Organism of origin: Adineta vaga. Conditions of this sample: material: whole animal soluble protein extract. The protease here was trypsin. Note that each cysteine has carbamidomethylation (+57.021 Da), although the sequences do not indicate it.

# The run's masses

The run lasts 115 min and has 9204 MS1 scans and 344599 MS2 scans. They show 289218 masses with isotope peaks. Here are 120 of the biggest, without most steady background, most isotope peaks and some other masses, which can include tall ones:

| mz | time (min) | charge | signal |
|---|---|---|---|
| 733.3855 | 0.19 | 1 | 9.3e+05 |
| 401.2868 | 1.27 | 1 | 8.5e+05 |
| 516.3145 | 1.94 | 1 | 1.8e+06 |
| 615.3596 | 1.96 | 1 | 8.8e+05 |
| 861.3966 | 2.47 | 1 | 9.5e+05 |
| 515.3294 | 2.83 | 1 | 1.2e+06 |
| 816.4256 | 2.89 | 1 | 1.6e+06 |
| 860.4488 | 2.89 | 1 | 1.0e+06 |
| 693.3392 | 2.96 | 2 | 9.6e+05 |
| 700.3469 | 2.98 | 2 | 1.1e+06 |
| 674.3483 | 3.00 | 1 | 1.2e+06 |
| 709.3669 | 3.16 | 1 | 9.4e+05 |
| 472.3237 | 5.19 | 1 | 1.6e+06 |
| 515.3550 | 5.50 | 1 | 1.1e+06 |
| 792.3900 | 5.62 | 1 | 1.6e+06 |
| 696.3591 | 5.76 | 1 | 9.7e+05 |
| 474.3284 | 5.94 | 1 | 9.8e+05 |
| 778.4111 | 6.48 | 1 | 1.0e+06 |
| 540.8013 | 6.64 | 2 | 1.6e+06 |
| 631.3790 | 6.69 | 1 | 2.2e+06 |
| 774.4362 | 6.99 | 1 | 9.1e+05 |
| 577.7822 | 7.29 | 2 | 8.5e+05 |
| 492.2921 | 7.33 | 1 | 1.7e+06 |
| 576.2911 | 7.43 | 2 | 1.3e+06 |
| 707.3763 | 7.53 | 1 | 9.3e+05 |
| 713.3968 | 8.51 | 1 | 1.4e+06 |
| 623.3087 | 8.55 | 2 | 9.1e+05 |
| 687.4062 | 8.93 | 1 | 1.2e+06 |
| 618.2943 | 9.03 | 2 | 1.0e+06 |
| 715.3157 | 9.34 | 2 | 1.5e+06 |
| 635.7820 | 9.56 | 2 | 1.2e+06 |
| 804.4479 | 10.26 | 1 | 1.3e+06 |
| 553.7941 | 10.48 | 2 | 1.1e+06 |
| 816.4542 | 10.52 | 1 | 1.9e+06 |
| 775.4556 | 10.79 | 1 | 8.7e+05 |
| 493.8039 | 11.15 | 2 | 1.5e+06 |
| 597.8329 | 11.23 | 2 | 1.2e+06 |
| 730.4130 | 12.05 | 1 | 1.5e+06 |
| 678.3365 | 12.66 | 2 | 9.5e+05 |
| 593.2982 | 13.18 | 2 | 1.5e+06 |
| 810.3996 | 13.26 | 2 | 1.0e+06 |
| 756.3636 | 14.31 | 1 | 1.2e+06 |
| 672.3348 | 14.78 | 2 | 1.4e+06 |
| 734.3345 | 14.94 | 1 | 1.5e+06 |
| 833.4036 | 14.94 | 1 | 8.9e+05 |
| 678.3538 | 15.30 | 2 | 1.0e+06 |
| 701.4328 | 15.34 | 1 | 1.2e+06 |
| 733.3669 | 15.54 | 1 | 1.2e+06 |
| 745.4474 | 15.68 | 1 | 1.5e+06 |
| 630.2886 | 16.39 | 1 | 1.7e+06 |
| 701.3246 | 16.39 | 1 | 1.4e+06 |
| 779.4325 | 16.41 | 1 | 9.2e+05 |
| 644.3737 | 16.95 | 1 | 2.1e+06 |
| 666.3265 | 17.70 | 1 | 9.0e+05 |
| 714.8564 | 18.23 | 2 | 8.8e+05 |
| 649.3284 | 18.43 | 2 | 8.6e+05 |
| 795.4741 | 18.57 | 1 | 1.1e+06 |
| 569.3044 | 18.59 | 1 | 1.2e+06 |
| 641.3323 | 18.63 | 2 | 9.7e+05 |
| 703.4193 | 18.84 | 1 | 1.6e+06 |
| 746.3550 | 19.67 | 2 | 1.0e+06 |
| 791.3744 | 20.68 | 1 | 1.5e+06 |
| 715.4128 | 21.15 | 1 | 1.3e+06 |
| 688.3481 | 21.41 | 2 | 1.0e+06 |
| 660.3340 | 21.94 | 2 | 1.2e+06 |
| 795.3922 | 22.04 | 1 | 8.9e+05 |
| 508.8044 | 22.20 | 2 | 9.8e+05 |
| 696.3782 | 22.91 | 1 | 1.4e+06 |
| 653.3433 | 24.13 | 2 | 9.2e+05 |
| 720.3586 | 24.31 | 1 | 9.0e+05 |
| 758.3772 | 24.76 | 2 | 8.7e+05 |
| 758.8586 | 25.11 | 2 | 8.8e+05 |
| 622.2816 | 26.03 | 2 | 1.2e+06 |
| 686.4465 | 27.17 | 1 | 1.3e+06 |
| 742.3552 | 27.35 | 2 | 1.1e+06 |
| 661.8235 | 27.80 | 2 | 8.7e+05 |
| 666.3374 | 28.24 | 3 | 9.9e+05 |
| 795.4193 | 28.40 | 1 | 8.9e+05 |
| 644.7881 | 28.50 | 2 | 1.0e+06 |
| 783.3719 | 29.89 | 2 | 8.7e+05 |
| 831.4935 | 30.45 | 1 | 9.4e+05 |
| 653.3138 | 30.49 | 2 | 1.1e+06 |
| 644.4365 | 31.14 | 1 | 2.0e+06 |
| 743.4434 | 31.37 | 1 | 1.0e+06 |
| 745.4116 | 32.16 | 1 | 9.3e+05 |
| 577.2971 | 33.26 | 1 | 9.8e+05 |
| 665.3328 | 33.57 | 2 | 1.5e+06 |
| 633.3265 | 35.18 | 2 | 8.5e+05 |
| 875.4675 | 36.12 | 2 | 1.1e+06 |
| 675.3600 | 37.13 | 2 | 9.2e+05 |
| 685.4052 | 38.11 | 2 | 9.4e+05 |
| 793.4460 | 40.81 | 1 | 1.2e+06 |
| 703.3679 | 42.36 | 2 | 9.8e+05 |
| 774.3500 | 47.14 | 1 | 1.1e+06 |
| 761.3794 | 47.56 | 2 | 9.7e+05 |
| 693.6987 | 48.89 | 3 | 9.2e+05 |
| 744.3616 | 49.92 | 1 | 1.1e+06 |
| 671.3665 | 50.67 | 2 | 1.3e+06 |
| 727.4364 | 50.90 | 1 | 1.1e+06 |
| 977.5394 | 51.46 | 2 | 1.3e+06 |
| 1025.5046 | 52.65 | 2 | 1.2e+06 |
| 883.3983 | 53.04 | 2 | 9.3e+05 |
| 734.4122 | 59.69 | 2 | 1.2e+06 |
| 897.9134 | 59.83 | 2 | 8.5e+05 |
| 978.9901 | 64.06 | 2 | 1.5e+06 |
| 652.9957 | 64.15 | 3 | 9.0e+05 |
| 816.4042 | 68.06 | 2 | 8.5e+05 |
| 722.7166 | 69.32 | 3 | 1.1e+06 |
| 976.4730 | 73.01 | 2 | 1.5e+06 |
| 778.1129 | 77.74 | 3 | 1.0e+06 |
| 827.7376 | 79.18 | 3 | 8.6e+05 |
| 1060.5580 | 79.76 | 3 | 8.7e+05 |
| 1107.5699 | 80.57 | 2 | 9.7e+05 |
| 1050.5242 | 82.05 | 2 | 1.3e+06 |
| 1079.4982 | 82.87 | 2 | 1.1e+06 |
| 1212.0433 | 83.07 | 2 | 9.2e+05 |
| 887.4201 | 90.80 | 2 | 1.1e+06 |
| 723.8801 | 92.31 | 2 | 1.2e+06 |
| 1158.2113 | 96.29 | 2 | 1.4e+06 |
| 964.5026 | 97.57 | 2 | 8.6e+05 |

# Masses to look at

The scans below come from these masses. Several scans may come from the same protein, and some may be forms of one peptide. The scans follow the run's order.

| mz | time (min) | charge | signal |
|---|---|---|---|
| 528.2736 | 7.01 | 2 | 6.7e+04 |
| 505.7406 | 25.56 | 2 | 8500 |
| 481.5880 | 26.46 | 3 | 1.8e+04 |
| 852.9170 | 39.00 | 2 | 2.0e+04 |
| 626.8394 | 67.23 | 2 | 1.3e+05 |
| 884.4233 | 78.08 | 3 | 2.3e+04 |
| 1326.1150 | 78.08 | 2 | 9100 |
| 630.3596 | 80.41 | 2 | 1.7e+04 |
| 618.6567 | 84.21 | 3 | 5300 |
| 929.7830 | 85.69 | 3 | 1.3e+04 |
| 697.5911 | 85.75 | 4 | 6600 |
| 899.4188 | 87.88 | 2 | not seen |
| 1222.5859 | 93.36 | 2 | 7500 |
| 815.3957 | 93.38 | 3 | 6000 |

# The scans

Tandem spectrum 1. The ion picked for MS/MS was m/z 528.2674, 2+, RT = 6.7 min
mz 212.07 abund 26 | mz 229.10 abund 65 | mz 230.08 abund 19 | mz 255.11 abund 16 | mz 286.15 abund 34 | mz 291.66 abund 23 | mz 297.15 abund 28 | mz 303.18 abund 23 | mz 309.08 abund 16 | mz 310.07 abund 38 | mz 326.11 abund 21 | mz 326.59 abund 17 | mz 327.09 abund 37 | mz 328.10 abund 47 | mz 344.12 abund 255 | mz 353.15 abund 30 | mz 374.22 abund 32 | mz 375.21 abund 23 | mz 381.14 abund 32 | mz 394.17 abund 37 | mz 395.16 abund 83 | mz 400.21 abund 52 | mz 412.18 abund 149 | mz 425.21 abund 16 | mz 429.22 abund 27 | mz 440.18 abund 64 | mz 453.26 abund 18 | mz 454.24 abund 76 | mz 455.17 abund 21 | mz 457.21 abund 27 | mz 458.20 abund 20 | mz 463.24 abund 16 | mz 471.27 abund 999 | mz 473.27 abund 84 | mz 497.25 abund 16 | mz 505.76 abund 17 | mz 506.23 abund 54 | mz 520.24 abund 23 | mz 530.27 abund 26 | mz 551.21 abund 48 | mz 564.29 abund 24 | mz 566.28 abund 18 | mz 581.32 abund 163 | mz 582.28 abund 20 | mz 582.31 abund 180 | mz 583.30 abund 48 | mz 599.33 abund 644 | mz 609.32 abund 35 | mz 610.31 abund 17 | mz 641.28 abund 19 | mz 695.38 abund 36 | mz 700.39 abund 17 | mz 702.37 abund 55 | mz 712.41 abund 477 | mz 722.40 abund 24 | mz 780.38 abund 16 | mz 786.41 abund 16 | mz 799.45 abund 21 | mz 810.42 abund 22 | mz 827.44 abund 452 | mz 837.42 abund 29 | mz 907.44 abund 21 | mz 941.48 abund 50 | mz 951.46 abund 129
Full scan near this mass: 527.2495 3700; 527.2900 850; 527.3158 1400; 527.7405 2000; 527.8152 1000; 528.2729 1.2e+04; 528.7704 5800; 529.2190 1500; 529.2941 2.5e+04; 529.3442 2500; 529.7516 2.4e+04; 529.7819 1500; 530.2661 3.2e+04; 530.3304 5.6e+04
Ion assignments: {"471.27": "y4", "599.33": "y5", "712.41": "y6", "827.44": "y7", "344.12": "b3", "582.31": "y5-NH3", "454.24": "y4-NH3", "229.10": "b2", "440.18": "b4-NH3", "941.48": "y8", "327.09": "b3-NH3", "695.38": "y6-NH3", "286.15": "y2-NH3", "374.22": "y3", "457.21": "b4", "212.07": "b2-NH3", "303.18": "y2", "810.42": "y7-NH3", "326.11": "b3-H2O", "230.08": "internal-ND", "453.26": "y4-H2O", "425.21": "internal-QPAQ"}
What it could be: {"NNDIQPAQR": "99%"}

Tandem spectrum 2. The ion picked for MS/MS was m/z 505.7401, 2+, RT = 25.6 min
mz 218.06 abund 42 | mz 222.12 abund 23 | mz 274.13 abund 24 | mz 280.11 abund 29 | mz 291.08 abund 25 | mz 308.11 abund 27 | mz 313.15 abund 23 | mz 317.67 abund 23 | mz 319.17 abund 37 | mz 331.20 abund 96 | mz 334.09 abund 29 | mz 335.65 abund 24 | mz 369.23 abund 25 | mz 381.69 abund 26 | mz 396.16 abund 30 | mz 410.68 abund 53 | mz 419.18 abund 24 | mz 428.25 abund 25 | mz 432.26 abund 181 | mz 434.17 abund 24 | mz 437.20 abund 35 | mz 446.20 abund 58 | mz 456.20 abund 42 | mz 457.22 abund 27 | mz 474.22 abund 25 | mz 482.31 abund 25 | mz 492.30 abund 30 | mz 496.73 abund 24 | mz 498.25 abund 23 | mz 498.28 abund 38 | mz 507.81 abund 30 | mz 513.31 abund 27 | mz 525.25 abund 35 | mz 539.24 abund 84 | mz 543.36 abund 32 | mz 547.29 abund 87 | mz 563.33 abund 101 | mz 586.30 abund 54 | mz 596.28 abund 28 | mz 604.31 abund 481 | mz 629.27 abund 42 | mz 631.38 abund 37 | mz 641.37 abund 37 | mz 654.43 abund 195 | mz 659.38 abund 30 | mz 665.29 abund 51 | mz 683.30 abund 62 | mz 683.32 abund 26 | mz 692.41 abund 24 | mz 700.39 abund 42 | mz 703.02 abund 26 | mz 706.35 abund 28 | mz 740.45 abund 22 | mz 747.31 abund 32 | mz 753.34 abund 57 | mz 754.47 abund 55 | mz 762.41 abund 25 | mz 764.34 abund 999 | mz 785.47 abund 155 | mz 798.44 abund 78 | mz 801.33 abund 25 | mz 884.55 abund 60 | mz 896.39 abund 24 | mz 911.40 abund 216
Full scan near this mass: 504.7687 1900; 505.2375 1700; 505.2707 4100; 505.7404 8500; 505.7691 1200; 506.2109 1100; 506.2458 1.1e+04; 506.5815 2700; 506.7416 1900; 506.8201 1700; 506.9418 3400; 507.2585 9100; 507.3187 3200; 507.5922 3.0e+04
Ion assignments: {"764.34": "y7", "604.31": "y6", "911.40": "y8", "432.26": "y4", "547.29": "y5", "586.30": "y6-H2O", "218.06": "internal-CG", "456.20": "y8^2+", "319.17": "y3", "747.31": "y7-NH3", "280.11": "internal-FC-CO", "308.11": "internal-FC"}
What it could be: {"VFCGDLGSR": "99%"}

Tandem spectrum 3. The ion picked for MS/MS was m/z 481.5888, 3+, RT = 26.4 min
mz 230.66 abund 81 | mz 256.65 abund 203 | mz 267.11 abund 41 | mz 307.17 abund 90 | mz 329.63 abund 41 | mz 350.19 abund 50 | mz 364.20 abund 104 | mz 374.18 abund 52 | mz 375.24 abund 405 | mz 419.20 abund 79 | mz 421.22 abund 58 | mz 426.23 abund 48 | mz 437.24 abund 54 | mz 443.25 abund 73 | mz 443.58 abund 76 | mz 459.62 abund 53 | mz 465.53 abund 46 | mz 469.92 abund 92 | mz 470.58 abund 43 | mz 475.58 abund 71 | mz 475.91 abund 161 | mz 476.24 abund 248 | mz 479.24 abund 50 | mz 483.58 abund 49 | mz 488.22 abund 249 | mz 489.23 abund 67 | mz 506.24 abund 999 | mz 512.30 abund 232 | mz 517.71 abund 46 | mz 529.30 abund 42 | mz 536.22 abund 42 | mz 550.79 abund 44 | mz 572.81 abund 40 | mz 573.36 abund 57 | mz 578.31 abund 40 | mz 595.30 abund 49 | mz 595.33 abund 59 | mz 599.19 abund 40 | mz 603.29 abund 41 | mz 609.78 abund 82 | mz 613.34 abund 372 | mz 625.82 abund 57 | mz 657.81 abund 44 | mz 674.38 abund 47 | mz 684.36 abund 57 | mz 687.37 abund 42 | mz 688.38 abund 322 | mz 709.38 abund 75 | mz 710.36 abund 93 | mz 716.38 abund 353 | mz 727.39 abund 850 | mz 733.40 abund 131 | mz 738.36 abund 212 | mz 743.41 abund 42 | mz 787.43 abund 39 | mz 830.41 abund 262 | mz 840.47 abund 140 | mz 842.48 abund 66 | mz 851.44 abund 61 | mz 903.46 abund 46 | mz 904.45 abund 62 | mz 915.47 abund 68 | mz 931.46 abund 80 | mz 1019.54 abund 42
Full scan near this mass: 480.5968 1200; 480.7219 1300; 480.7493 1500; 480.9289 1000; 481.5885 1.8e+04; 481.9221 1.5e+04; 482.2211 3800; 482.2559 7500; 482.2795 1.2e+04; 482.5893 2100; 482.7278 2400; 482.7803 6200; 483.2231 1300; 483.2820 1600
Ion assignments: {"727.39": "y6", "613.34": "y5", "716.38": "b6", "688.38": "a6", "830.41": "b7", "475.91": "parent-NH3^3+", "840.47": "y7", "364.20": "y6^2+", "710.36": "y6-NH3", "307.17": "y5^2+", "709.38": "y6-H2O", "475.58": "parent-H2O^3+", "595.33": "y5-H2O", "625.82": "b11-H2O^2+", "426.23": "b4-NH3", "603.29": "b5"}
What it could be: {"KISNCLNSHTIR": "50%"}

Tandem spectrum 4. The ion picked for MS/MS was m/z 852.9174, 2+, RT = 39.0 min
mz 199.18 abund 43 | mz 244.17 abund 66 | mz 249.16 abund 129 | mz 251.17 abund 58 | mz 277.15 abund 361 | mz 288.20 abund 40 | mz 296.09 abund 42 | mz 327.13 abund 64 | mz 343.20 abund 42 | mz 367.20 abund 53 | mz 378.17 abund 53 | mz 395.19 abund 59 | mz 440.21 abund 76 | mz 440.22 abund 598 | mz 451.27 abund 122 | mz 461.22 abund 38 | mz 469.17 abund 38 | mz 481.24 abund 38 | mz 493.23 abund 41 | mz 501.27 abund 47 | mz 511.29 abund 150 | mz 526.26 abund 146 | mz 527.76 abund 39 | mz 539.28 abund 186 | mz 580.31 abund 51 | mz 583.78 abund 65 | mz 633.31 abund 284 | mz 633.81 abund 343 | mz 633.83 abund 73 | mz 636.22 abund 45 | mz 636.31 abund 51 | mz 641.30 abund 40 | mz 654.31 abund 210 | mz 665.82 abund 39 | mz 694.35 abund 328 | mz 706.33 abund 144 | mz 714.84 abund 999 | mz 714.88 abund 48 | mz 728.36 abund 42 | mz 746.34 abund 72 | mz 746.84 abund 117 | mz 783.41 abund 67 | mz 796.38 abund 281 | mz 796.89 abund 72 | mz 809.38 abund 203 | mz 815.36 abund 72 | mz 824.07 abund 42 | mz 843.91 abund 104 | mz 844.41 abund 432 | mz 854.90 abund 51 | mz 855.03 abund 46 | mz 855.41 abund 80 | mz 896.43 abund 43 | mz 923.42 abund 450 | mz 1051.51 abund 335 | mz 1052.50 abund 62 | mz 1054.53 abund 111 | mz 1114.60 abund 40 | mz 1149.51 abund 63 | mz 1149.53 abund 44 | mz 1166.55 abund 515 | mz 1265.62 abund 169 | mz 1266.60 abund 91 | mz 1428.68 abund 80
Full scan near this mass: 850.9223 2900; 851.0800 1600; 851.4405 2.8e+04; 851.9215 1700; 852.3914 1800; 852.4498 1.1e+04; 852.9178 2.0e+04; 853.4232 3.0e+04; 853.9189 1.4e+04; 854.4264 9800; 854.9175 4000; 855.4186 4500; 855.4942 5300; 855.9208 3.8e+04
Ion assignments: {"714.84": "y11^2+", "440.22": "b3", "1166.55": "y9", "923.42": "y7", "844.41": "parent-NH3^2+", "277.15": "b2", "633.81": "y10^2+ isotope", "1051.51": "y8", "694.35": "y5", "633.31": "y10^2+", "796.38": "y12^2+", "654.31": "b5", "809.38": "y6", "539.28": "b4", "1265.62": "y10", "511.29": "a4", "526.26": "y8^2+", "706.33": "y11-NH3^2+", "249.16": "a2", "451.27": "y3", "843.91": "parent-H2O^2+", "1428.68": "y11", "583.78": "y9^2+", "327.13": "internal-YY", "580.31": "y4", "1149.53": "y9-NH3", "343.20": "internal-VDK", "288.20": "y2"}
What it could be: {"IYYVDKNDNEYLR": "99%"}

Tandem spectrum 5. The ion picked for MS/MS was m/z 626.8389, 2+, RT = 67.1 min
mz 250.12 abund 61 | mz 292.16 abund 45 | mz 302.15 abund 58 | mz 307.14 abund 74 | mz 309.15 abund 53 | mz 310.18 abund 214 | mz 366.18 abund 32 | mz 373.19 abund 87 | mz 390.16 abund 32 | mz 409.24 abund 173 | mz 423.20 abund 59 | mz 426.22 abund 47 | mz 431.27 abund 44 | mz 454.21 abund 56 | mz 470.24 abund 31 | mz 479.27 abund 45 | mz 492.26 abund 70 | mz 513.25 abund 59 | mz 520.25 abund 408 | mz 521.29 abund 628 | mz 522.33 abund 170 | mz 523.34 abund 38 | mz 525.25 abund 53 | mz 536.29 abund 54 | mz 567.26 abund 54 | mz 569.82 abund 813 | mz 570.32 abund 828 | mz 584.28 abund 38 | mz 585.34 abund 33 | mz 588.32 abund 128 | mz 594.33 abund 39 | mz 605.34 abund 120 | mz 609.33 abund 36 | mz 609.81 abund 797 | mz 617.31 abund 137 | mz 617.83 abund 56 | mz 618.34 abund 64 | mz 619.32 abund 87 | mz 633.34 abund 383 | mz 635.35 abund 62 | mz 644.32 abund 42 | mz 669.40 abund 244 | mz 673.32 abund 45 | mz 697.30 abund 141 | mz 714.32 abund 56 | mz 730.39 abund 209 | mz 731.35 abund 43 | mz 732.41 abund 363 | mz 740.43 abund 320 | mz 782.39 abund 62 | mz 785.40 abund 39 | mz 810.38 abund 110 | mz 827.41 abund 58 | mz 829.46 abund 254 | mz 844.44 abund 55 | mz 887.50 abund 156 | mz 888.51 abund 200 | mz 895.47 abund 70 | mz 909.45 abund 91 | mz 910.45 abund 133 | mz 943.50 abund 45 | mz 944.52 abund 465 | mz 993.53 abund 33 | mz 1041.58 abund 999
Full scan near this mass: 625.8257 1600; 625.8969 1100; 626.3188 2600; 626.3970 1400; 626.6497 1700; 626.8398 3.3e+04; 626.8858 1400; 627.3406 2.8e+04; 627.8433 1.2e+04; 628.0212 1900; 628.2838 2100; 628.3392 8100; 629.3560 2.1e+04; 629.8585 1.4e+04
Ion assignments: {"1041.58": "y9", "570.32": "y10^2+ isotope", "569.82": "y10^2+", "521.29": "y9^2+", "944.52": "y8", "520.25": "internal-PGFAF", "633.34": "internal-PGFAFI", "740.43": "y6", "669.40": "y5", "310.18": "y2", "409.24": "y3", "522.33": "y4", "887.50": "y7", "617.31": "internal-PPGFAF", "373.19": "internal-PGFA", "618.34": "parent-H2O^2+ isotope", "423.20": "internal-GFAF", "513.25": "b5", "302.15": "internal-PGF", "827.41": "b8-NH3", "617.83": "parent-H2O^2+", "714.32": "b7-NH3", "844.44": "b8", "567.26": "b6-NH3", "309.15": "b3", "943.50": "b9", "479.27": "internal-FAFI", "431.27": "internal-AFIV", "731.35": "b7", "584.28": "b6", "366.18": "b4", "470.24": "internal-PPGFA"}
What it could be: {"NPPGFAFIVYK": "99%"}

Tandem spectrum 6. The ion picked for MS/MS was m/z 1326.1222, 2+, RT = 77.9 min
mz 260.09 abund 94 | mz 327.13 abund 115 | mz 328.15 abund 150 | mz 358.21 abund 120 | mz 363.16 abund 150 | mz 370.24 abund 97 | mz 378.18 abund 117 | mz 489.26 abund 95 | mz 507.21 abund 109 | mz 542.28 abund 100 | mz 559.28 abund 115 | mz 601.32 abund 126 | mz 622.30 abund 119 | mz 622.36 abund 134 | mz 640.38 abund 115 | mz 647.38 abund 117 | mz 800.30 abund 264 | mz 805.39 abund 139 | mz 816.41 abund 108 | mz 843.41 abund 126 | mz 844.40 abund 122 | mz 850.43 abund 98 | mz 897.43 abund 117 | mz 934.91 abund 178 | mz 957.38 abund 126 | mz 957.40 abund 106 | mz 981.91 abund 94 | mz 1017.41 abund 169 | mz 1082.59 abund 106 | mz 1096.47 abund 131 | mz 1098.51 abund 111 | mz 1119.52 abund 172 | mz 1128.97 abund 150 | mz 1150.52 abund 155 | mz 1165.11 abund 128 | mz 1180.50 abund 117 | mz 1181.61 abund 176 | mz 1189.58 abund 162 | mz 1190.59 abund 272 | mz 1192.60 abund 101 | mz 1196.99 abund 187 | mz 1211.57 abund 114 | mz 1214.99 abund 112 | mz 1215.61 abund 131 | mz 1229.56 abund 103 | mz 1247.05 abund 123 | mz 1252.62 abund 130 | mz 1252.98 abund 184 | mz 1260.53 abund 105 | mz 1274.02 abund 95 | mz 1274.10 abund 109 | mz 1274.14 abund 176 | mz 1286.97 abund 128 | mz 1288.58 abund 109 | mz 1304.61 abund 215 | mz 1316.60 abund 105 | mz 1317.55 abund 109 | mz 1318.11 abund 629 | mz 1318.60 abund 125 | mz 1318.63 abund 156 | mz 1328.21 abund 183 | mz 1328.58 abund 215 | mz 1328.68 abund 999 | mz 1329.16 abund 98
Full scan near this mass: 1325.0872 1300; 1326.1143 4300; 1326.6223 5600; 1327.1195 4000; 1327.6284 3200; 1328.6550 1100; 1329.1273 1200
Ion assignments: {"1304.61": "y12", "1119.52": "b9", "1189.58": "y11", "843.41": "b7", "358.21": "y3", "559.28": "b5", "816.41": "y7-H2O"}
What it could be: {"NLTETFHFEIDDPSGNSFIENPK": "90%"}

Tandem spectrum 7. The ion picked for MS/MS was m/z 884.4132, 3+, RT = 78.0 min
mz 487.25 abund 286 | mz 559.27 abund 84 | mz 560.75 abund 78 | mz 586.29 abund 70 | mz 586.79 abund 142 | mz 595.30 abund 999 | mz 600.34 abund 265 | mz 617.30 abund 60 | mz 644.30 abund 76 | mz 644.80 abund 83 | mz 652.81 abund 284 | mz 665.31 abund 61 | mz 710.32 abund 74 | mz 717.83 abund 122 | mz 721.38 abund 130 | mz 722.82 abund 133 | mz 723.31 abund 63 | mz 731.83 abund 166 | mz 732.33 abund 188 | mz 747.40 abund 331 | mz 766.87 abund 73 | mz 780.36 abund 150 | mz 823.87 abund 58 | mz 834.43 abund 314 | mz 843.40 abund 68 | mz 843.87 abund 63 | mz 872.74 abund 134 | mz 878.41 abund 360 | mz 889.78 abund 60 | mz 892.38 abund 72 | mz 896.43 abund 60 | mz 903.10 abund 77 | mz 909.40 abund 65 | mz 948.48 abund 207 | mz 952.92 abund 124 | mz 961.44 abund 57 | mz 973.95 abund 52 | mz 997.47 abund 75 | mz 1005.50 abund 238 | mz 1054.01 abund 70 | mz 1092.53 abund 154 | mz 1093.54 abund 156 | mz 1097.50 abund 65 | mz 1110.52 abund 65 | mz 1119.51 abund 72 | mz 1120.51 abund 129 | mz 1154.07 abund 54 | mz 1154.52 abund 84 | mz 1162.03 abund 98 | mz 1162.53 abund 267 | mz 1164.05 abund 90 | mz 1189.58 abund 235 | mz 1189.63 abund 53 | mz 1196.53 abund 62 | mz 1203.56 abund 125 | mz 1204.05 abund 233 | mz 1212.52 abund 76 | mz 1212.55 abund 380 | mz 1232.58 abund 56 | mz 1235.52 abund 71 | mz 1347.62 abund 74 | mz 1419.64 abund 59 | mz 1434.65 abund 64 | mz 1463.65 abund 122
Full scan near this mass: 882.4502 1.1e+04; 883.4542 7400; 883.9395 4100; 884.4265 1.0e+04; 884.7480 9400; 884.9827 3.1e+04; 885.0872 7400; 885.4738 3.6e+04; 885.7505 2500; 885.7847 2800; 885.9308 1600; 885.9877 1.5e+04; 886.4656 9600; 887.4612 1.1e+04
Same neutral mass as scan 6, at another charge and at about the same time. Shared peaks include that scan's b5, b7, b9 and y11.
Ion assignments: {"595.30": "y11^2+", "1212.55": "y21^2+", "878.41": "parent-H2O^3+", "747.40": "y6", "834.43": "y7", "487.25": "y4", "652.81": "y12^2+", "1162.53": "y20^2+ isotope", "600.34": "y5", "1005.50": "y9", "1189.58": "y11", "1204.05": "y21-NH3^2+", "948.48": "y8", "732.33": "b12^2+ isotope", "731.83": "b12^2+", "1093.54": "y10 isotope", "1092.53": "y10", "780.36": "b13^2+", "586.79": "y11-NH3^2+", "722.82": "b12-H2O^2+", "1203.56": "y21-H2O^2+", "952.92": "b17^2+", "1162.03": "y20^2+", "559.27": "b5", "644.80": "y12-NH3^2+ isotope", "644.30": "y12-NH3^2+", "1347.62": "b11", "710.32": "y13^2+", "766.87": "y14^2+", "1119.51": "b9", "586.29": "y11-H2O^2+", "843.40": "b7", "909.40": "b16^2+", "1097.50": "y19^2+", "723.31": "b12-NH3^2+", "843.87": "b15-NH3^2+", "665.31": "b11-H2O^2+", "1419.64": "y13", "823.87": "b14^2+", "1232.58": "b10"}
What it could be: {"NLTETFHFEIDDPSGNSFIENPK": "99%"}

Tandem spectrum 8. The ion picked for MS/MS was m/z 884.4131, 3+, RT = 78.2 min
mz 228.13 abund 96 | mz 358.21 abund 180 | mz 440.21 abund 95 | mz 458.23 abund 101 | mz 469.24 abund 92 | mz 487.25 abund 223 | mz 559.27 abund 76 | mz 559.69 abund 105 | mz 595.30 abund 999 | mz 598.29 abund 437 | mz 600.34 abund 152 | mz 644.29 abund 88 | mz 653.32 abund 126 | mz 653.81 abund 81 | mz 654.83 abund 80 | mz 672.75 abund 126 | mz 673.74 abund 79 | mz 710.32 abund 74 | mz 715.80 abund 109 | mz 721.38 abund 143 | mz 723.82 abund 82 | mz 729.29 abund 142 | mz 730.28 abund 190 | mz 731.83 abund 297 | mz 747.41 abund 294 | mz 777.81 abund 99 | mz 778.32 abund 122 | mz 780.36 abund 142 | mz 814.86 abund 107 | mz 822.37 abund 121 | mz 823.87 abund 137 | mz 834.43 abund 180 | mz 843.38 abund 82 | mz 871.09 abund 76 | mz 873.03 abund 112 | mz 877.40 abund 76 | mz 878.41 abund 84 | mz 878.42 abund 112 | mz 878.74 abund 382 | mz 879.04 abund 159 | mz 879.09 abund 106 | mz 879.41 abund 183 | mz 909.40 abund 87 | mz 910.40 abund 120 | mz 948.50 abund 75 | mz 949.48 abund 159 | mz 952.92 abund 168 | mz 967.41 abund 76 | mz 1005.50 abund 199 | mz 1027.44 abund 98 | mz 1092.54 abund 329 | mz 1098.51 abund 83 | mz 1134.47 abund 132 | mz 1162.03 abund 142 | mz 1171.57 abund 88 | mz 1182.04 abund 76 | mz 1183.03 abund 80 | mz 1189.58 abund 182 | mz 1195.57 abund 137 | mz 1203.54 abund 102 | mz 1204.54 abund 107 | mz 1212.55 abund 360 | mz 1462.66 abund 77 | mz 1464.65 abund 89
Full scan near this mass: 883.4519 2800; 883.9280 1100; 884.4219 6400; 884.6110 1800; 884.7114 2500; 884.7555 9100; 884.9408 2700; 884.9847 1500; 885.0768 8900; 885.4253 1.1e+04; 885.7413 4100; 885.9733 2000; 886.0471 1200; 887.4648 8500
Same precursor as scan 7 and at about the same time. Shared peaks include that scan's y7, y9, y10, y11, y11^2+, y13^2+, y20^2+ and y21^2+.
Ion assignments: {"595.30": "y11^2+", "878.74": "parent-NH3^3+", "1212.55": "y21^2+", "1092.54": "y10", "731.83": "b12^2+", "747.41": "y6", "487.25": "y4", "1005.50": "y9", "1189.58": "y11", "358.21": "y3", "834.43": "y7", "952.92": "b17^2+", "600.34": "y5", "780.36": "b13^2+", "1162.03": "y20^2+", "823.87": "b14^2+", "814.86": "b14-H2O^2+", "1204.54": "b21^2+", "1203.54": "y21-H2O^2+", "458.23": "b4", "228.13": "b2", "440.21": "b4-H2O", "469.24": "y4-H2O", "644.29": "y12-NH3^2+", "1171.57": "y11-H2O", "909.40": "b16^2+", "878.41": "parent-H2O^3+", "843.38": "b15-H2O^2+", "1462.66": "b12", "559.27": "b5", "710.32": "y13^2+"}
What it could be: {"NLTETFHFEIDDPSGNSFIENPK": "99%"}

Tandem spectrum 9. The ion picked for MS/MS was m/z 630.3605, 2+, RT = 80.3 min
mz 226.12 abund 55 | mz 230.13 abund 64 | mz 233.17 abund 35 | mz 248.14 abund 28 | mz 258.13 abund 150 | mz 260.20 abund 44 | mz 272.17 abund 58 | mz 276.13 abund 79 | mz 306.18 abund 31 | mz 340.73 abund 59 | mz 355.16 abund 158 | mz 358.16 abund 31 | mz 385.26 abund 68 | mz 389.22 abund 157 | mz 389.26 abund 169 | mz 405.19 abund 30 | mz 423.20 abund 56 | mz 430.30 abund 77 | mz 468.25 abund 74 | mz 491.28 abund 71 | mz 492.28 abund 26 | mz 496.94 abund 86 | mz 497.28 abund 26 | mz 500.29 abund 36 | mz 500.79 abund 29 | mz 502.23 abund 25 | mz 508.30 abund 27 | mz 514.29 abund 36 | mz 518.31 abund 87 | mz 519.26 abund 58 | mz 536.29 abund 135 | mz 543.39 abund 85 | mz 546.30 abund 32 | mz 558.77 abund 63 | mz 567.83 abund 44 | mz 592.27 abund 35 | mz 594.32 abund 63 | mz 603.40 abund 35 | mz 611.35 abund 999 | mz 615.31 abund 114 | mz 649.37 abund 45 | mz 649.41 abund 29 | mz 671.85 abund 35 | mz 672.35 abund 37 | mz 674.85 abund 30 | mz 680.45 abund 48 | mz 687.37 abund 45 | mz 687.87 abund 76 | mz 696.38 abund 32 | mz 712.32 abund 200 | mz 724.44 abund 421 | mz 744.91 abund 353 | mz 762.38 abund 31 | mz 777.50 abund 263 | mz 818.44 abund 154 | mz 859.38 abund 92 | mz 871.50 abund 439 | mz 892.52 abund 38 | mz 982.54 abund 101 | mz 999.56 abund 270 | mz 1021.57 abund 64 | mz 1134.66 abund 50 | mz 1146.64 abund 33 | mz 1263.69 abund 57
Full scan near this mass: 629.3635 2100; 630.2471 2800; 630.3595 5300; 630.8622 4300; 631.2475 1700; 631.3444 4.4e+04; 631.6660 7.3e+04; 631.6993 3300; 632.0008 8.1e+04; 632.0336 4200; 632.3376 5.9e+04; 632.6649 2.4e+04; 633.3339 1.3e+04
Ion assignments: {"611.35": "y5", "871.50": "y7", "724.44": "y6", "999.56": "y8", "389.22": "b3", "536.29": "b4", "982.54": "y8-NH3", "276.13": "internal-FQ", "491.28": "y8-H2O^2+", "385.26": "y3", "594.32": "y5-NH3", "519.26": "b4-NH3", "272.17": "y2", "423.20": "internal-FQF", "649.37": "b5", "514.29": "y4", "500.29": "y8^2+", "233.17": "a2", "1146.64": "y9", "306.18": "y5^2+", "248.14": "internal-FQ-CO", "508.30": "a4", "497.28": "y4-NH3"}
What it could be: {"IFQFLPELPR": "99%"}

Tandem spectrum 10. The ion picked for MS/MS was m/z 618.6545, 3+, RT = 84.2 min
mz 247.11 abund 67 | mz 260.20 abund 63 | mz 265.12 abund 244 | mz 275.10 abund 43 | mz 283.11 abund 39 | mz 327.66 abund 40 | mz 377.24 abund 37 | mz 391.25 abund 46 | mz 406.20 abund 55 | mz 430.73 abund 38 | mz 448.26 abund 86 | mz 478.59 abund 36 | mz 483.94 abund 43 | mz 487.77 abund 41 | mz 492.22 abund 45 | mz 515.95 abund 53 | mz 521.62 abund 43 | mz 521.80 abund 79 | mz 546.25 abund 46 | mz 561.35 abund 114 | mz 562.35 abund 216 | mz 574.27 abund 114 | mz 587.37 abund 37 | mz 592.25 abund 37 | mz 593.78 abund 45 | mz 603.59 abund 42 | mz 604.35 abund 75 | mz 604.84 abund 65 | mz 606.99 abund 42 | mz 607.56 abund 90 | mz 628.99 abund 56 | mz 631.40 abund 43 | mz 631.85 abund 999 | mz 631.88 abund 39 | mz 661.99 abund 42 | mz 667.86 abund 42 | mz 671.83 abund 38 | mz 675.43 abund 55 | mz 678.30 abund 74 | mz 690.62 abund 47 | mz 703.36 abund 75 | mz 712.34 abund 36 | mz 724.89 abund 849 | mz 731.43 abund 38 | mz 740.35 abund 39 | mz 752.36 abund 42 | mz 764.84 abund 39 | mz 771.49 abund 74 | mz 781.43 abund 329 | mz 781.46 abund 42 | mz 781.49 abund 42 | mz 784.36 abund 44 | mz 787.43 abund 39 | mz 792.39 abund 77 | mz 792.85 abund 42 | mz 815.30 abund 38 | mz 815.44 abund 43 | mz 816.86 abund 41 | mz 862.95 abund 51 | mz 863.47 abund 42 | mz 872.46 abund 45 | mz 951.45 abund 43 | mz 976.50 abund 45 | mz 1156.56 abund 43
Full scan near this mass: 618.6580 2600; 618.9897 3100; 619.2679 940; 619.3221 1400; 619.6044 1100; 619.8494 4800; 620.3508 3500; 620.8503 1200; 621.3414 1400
Ion assignments: {"631.85": "y11^2+", "724.89": "y12^2+", "781.43": "y13^2+", "265.12": "a2", "574.27": "b4-H2O", "561.35": "y5", "448.26": "y4", "521.80": "y9^2+", "771.49": "y7", "260.20": "y2", "406.20": "b3", "862.95": "y14^2+", "492.22": "internal-GYRD", "275.10": "b2-H2O", "951.45": "b7-NH3"}
What it could be: {"EYLWGYRDPILGMLK": "90%"}

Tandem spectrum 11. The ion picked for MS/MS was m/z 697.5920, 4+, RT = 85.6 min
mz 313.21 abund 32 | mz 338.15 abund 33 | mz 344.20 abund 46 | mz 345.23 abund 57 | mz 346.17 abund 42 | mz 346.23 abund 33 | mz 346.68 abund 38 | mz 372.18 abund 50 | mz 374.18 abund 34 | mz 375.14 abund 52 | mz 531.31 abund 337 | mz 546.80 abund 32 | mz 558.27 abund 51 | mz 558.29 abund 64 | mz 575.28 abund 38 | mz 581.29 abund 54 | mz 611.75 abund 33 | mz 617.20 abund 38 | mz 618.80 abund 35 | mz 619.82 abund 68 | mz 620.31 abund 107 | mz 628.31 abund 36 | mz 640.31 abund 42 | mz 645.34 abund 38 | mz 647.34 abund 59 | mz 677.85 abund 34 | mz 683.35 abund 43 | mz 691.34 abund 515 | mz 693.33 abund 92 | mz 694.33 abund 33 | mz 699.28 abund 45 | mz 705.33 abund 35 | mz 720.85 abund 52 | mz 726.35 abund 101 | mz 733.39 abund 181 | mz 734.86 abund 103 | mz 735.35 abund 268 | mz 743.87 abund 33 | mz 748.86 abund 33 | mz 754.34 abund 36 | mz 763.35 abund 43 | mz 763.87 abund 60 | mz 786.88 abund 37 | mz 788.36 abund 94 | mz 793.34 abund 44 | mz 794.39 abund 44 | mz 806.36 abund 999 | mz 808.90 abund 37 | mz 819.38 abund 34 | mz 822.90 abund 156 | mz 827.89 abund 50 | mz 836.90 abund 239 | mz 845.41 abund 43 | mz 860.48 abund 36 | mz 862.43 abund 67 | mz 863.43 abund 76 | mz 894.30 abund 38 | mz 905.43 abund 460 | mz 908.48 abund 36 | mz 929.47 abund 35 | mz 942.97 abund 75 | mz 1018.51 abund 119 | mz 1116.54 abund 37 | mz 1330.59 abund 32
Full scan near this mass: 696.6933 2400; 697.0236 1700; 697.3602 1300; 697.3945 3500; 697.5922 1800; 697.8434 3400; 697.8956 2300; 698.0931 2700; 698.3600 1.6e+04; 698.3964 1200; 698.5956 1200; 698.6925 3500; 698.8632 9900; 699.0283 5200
Ion assignments: {"806.36": "y6", "691.34": "y5", "905.43": "y7", "531.31": "y4", "836.90": "b14^2+", "733.39": "b6", "1018.51": "y8", "620.31": "b5", "734.86": "b12^2+", "726.35": "b12-NH3^2+", "788.36": "y6-H2O", "693.33": "parent-NH3^4+", "862.43": "b7", "558.29": "y9^2+", "345.23": "y3", "375.14": "internal-VDC", "558.27": "b14^3+", "827.89": "b14-H2O^2+", "372.18": "internal-ELE", "344.20": "b3", "845.41": "b7-NH3", "346.17": "y5^2+", "628.31": "b16^3+"}
What it could be: {"TNKFELEKEFDSFGPLVDCWVAR": "99%"}

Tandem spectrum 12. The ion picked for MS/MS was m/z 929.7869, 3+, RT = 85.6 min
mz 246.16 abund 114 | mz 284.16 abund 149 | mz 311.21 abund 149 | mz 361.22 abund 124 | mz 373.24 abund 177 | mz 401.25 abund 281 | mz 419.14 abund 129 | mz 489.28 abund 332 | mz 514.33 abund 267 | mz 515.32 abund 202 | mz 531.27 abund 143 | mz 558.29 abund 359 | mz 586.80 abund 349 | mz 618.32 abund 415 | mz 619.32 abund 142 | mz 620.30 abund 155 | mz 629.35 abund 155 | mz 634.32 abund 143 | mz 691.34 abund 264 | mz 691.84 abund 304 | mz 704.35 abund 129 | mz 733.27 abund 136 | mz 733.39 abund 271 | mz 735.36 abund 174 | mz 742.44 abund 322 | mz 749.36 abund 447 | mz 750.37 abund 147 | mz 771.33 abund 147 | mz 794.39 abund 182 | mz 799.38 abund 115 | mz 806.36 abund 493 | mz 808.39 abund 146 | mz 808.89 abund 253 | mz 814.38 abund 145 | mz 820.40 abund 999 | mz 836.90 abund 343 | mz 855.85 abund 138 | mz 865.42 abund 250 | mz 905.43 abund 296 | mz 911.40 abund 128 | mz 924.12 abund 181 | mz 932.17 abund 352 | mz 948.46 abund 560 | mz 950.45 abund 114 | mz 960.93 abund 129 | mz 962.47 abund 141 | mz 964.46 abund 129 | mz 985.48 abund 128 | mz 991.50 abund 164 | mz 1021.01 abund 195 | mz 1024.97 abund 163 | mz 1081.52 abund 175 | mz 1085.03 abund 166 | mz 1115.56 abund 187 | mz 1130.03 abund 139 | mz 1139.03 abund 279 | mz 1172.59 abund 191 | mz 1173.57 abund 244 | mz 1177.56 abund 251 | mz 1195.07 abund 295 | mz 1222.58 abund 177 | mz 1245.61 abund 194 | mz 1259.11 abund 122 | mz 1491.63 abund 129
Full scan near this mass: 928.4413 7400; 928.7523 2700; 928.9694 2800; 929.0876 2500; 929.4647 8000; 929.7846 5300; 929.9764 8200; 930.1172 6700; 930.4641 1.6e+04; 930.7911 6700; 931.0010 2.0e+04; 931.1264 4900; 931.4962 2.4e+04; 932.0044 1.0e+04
Same neutral mass as scan 11, in a different charge state and at about the same time. Shared peaks include that scan's b5, b6, b14^2+, y5, y6, y7 and y9^2+.
Ion assignments: {"806.36": "y6", "558.29": "y9^2+", "586.80": "y10^2+", "836.90": "b14^2+", "905.43": "y7", "733.39": "b6", "691.34": "y5", "808.89": "b13^2+ isotope", "1172.59": "y10", "1115.56": "y9", "924.12": "parent-NH3^3+", "1222.58": "y20^2+", "991.50": "b17^2+", "620.30": "b5", "808.39": "b13^2+", "799.38": "b13-H2O^2+", "246.16": "y2"}
What it could be: {"TNKFELEKEFDSFGPLVDCWVAR": "90%"}

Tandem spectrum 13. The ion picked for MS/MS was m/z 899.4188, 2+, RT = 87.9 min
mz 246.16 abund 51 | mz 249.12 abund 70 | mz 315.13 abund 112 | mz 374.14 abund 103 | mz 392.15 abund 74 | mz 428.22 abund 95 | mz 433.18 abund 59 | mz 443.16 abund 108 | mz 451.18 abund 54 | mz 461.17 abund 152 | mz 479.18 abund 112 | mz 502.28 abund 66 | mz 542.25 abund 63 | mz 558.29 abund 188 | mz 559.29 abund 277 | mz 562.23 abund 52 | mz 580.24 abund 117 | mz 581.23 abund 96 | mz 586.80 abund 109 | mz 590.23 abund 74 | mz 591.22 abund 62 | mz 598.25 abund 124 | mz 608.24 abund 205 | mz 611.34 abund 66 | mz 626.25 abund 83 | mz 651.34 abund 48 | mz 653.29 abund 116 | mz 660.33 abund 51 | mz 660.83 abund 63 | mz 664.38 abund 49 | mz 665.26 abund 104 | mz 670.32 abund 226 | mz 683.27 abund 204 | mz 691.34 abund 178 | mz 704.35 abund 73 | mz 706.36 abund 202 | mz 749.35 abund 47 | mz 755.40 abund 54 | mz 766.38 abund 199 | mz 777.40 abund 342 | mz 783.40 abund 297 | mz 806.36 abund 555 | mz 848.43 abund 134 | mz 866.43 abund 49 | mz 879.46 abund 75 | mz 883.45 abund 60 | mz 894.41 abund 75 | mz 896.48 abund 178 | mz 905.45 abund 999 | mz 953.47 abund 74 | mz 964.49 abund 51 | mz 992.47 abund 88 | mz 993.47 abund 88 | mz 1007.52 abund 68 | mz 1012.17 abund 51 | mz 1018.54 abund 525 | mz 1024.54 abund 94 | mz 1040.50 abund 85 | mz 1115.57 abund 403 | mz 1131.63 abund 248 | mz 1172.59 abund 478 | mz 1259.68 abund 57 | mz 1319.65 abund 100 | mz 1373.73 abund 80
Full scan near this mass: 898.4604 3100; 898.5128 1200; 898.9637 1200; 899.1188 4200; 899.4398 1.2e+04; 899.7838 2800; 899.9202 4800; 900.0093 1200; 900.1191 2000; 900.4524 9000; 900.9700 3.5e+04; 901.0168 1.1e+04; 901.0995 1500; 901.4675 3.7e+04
Compared with scan 12, the neutral mass is about 989.52 Da lighter. The peaks in common include scan 12's y2, y5, y6, y9, y9^2+, y10 and y10^2+.
Ion assignments: {"806.36": "y6", "1172.59": "y10", "1115.57": "y9", "608.24": "b5-H2O", "683.27": "b6", "558.29": "y9^2+", "691.34": "y5", "461.17": "b4-H2O", "598.25": "a5", "479.18": "b4", "586.80": "y10^2+", "665.26": "b6-H2O", "374.14": "b3-H2O", "1319.65": "y11", "993.47": "b9 isotope", "992.47": "b9", "626.25": "b5", "392.15": "b3", "249.12": "a2", "451.18": "a4", "660.33": "y11^2+", "246.16": "y2"}
What it could be: {"EFDSFGPLVDCWVAR": "99%"}
Likely interfering peptide: LSPEAIDSTIVGNVMQSSSDAAYIAR/3 at m/z 899.11, with b6 611.34, y6 664.38, y9 953.47, y10 1040.50

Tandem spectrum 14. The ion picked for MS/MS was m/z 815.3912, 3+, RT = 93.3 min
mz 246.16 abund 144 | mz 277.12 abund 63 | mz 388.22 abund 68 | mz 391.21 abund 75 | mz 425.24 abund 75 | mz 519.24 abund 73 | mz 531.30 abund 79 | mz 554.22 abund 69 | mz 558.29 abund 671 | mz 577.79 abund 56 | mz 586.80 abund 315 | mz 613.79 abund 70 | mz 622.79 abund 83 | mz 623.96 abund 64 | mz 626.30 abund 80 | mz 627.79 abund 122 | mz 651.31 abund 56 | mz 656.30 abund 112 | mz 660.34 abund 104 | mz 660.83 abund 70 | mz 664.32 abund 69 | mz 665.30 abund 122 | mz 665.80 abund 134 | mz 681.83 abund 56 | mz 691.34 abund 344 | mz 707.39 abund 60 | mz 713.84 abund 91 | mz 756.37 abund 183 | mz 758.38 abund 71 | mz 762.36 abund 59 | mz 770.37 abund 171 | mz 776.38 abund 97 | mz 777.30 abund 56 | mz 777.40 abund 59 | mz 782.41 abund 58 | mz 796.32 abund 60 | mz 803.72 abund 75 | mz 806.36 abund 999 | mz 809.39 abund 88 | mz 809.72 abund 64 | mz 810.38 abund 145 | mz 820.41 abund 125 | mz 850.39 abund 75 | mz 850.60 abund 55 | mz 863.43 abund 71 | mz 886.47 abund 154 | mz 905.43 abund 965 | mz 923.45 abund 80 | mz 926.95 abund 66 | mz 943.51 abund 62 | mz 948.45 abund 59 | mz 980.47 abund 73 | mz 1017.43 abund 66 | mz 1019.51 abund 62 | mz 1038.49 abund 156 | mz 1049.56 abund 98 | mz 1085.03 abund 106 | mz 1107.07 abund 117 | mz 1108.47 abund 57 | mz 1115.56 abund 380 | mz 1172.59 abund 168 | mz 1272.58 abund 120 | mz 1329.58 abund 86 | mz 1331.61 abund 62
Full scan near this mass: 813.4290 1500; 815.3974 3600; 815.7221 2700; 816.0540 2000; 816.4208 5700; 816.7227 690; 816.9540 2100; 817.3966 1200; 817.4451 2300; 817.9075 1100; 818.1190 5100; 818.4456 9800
Compared with scan 12, the neutral mass is about 343.19 Da lighter. Shared peaks include scan 12's y2, y5, y6, y7, y9, y9^2+, y10 and y10^2+. Moved by the same mass, divided by the ion's charge: scan 12's b5 to 277.12 (b2 here), b14^2+ to 665.30 (b11^2+ here).
Ion assignments: {"806.36": "y6", "905.43": "y7", "558.29": "y9^2+", "1115.56": "y9", "691.34": "y5", "586.80": "y10^2+", "770.37": "b13^2+", "1172.59": "y10", "1038.49": "b8", "246.16": "y2", "665.80": "b11^2+ isotope", "627.79": "b10-H2O^2+", "665.30": "b11^2+", "1272.58": "b10", "656.30": "b11-H2O^2+", "660.34": "y11^2+", "776.38": "b6", "713.84": "b12^2+", "809.39": "parent-H2O^3+", "1329.58": "b11", "923.45": "b7", "531.30": "y4", "425.24": "internal-PLVD", "519.24": "b4", "758.38": "b6-H2O", "809.72": "parent-NH3^3+", "277.12": "b2", "1108.47": "b9-NH3", "577.79": "y10-H2O^2+"}
What it could be: {"FELEKEFDSFGPLVDCWVAR": "99%"}

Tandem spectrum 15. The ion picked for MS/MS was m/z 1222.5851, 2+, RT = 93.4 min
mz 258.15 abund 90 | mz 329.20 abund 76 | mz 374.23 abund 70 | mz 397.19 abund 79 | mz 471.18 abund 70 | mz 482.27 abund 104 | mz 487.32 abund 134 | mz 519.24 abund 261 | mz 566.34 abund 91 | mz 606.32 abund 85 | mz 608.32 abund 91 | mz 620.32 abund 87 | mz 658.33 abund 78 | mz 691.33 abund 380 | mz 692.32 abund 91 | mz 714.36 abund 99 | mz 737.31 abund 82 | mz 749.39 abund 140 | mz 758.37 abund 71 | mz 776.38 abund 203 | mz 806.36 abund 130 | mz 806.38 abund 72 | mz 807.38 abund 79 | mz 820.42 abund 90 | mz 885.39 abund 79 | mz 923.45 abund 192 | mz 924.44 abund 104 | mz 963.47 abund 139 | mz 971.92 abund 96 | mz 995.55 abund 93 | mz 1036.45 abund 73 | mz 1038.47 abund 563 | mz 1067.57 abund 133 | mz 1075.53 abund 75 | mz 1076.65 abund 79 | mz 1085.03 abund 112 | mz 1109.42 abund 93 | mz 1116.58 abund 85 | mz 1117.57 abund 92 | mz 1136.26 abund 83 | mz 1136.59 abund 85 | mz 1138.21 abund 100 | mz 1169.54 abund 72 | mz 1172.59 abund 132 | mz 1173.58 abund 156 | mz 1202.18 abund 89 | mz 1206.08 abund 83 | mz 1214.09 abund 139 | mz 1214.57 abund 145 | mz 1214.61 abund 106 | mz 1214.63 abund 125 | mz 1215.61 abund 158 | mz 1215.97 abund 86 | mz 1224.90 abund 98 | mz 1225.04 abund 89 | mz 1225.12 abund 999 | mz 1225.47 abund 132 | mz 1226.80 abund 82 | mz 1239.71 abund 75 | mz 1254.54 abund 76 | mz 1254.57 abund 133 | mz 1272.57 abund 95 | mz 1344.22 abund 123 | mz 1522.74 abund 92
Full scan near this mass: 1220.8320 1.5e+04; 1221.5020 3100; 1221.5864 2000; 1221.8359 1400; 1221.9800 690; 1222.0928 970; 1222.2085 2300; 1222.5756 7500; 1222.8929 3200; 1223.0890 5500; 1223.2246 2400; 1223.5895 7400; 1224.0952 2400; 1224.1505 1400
The same neutral mass as scan 14, in a different charge state and at about the same time. The peaks in common include that scan's b4, b6, b7, b8, b10, y5, y6 and y10.
Ion assignments: {"1038.47": "b8", "691.33": "y5", "519.24": "b4", "776.38": "b6", "923.45": "b7", "1173.58": "y10 isotope", "963.47": "y16^2+", "1214.09": "parent-NH3^2+", "1254.57": "b10-H2O", "1172.59": "y10", "806.36": "y6", "1272.57": "b10", "1075.53": "y18-H2O^2+", "758.37": "b6-H2O"}
What it could be: {"FELEKEFDSFGPLVDCWVAR": "90%"}

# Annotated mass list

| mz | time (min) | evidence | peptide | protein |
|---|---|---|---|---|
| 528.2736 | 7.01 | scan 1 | NNDIQPAQR | Zinc finger ZPR1-type domain-containing protein (A0A815K8F5) |
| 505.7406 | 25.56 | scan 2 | VFCGDLGSR | RRM domain-containing protein (A0A814R3I1) |
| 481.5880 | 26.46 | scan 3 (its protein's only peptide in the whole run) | KISNCLNSHTIR (only a guess) | SH2 domain-containing protein (A0A814FGC5), if the peptide is right (rests on one peptide) |
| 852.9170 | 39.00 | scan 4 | IYYVDKNDNEYLR | Amine oxidase domain-containing protein (A0A815CKF9) |
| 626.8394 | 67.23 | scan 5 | NPPGFAFIVYK | RRM domain-containing protein (A0A814R3I1) |
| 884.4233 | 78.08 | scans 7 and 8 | NLTETFHFEIDDPSGNSFIENPK | Zinc finger ZPR1-type domain-containing protein (A0A815K8F5) |
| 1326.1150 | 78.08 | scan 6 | NLTETFHFEIDDPSGNSFIENPK | Zinc finger ZPR1-type domain-containing protein (A0A815K8F5) |
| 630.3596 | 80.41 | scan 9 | IFQFLPELPR | Amine oxidase domain-containing protein (A0A815CKF9) |
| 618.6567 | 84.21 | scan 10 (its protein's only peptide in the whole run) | EYLWGYRDPILGMLK | Lysosome membrane protein 2 (A0A813YH25) (rests on one peptide) |
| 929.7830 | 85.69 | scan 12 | TNKFELEKEFDSFGPLVDCWVAR | RRM domain-containing protein (A0A814R3I1) |
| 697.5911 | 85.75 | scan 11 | TNKFELEKEFDSFGPLVDCWVAR | RRM domain-containing protein (A0A814R3I1) |
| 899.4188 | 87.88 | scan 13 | EFDSFGPLVDCWVAR | RRM domain-containing protein (A0A814R3I1) |
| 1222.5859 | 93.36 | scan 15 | FELEKEFDSFGPLVDCWVAR | RRM domain-containing protein (A0A814R3I1) |
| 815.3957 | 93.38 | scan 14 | FELEKEFDSFGPLVDCWVAR | RRM domain-containing protein (A0A814R3I1) |

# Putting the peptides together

- Scans 1, 6, 7 and 8: 2 peptides of Zinc finger ZPR1-type domain-containing protein (IZO911_LOCUS31502, A0A815K8F5, Adineta steineri). These scans cover residues 65-73 and 183-205 of its 461 residues.
- Scans 2, 5, 11, 12, 13, 14 and 15: 5 peptides of RRM domain-containing protein (EDS130_LOCUS21436, A0A814R3I1, Adineta ricciae). These scans cover residues 15-57 of its 285 residues.
- Scans 4 and 9: 2 peptides of Amine oxidase domain-containing protein (XAT740_LOCUS28038, A0A815CKF9, Adineta ricciae). These scans cover residues 218-230 and 276-285 of its 351 residues.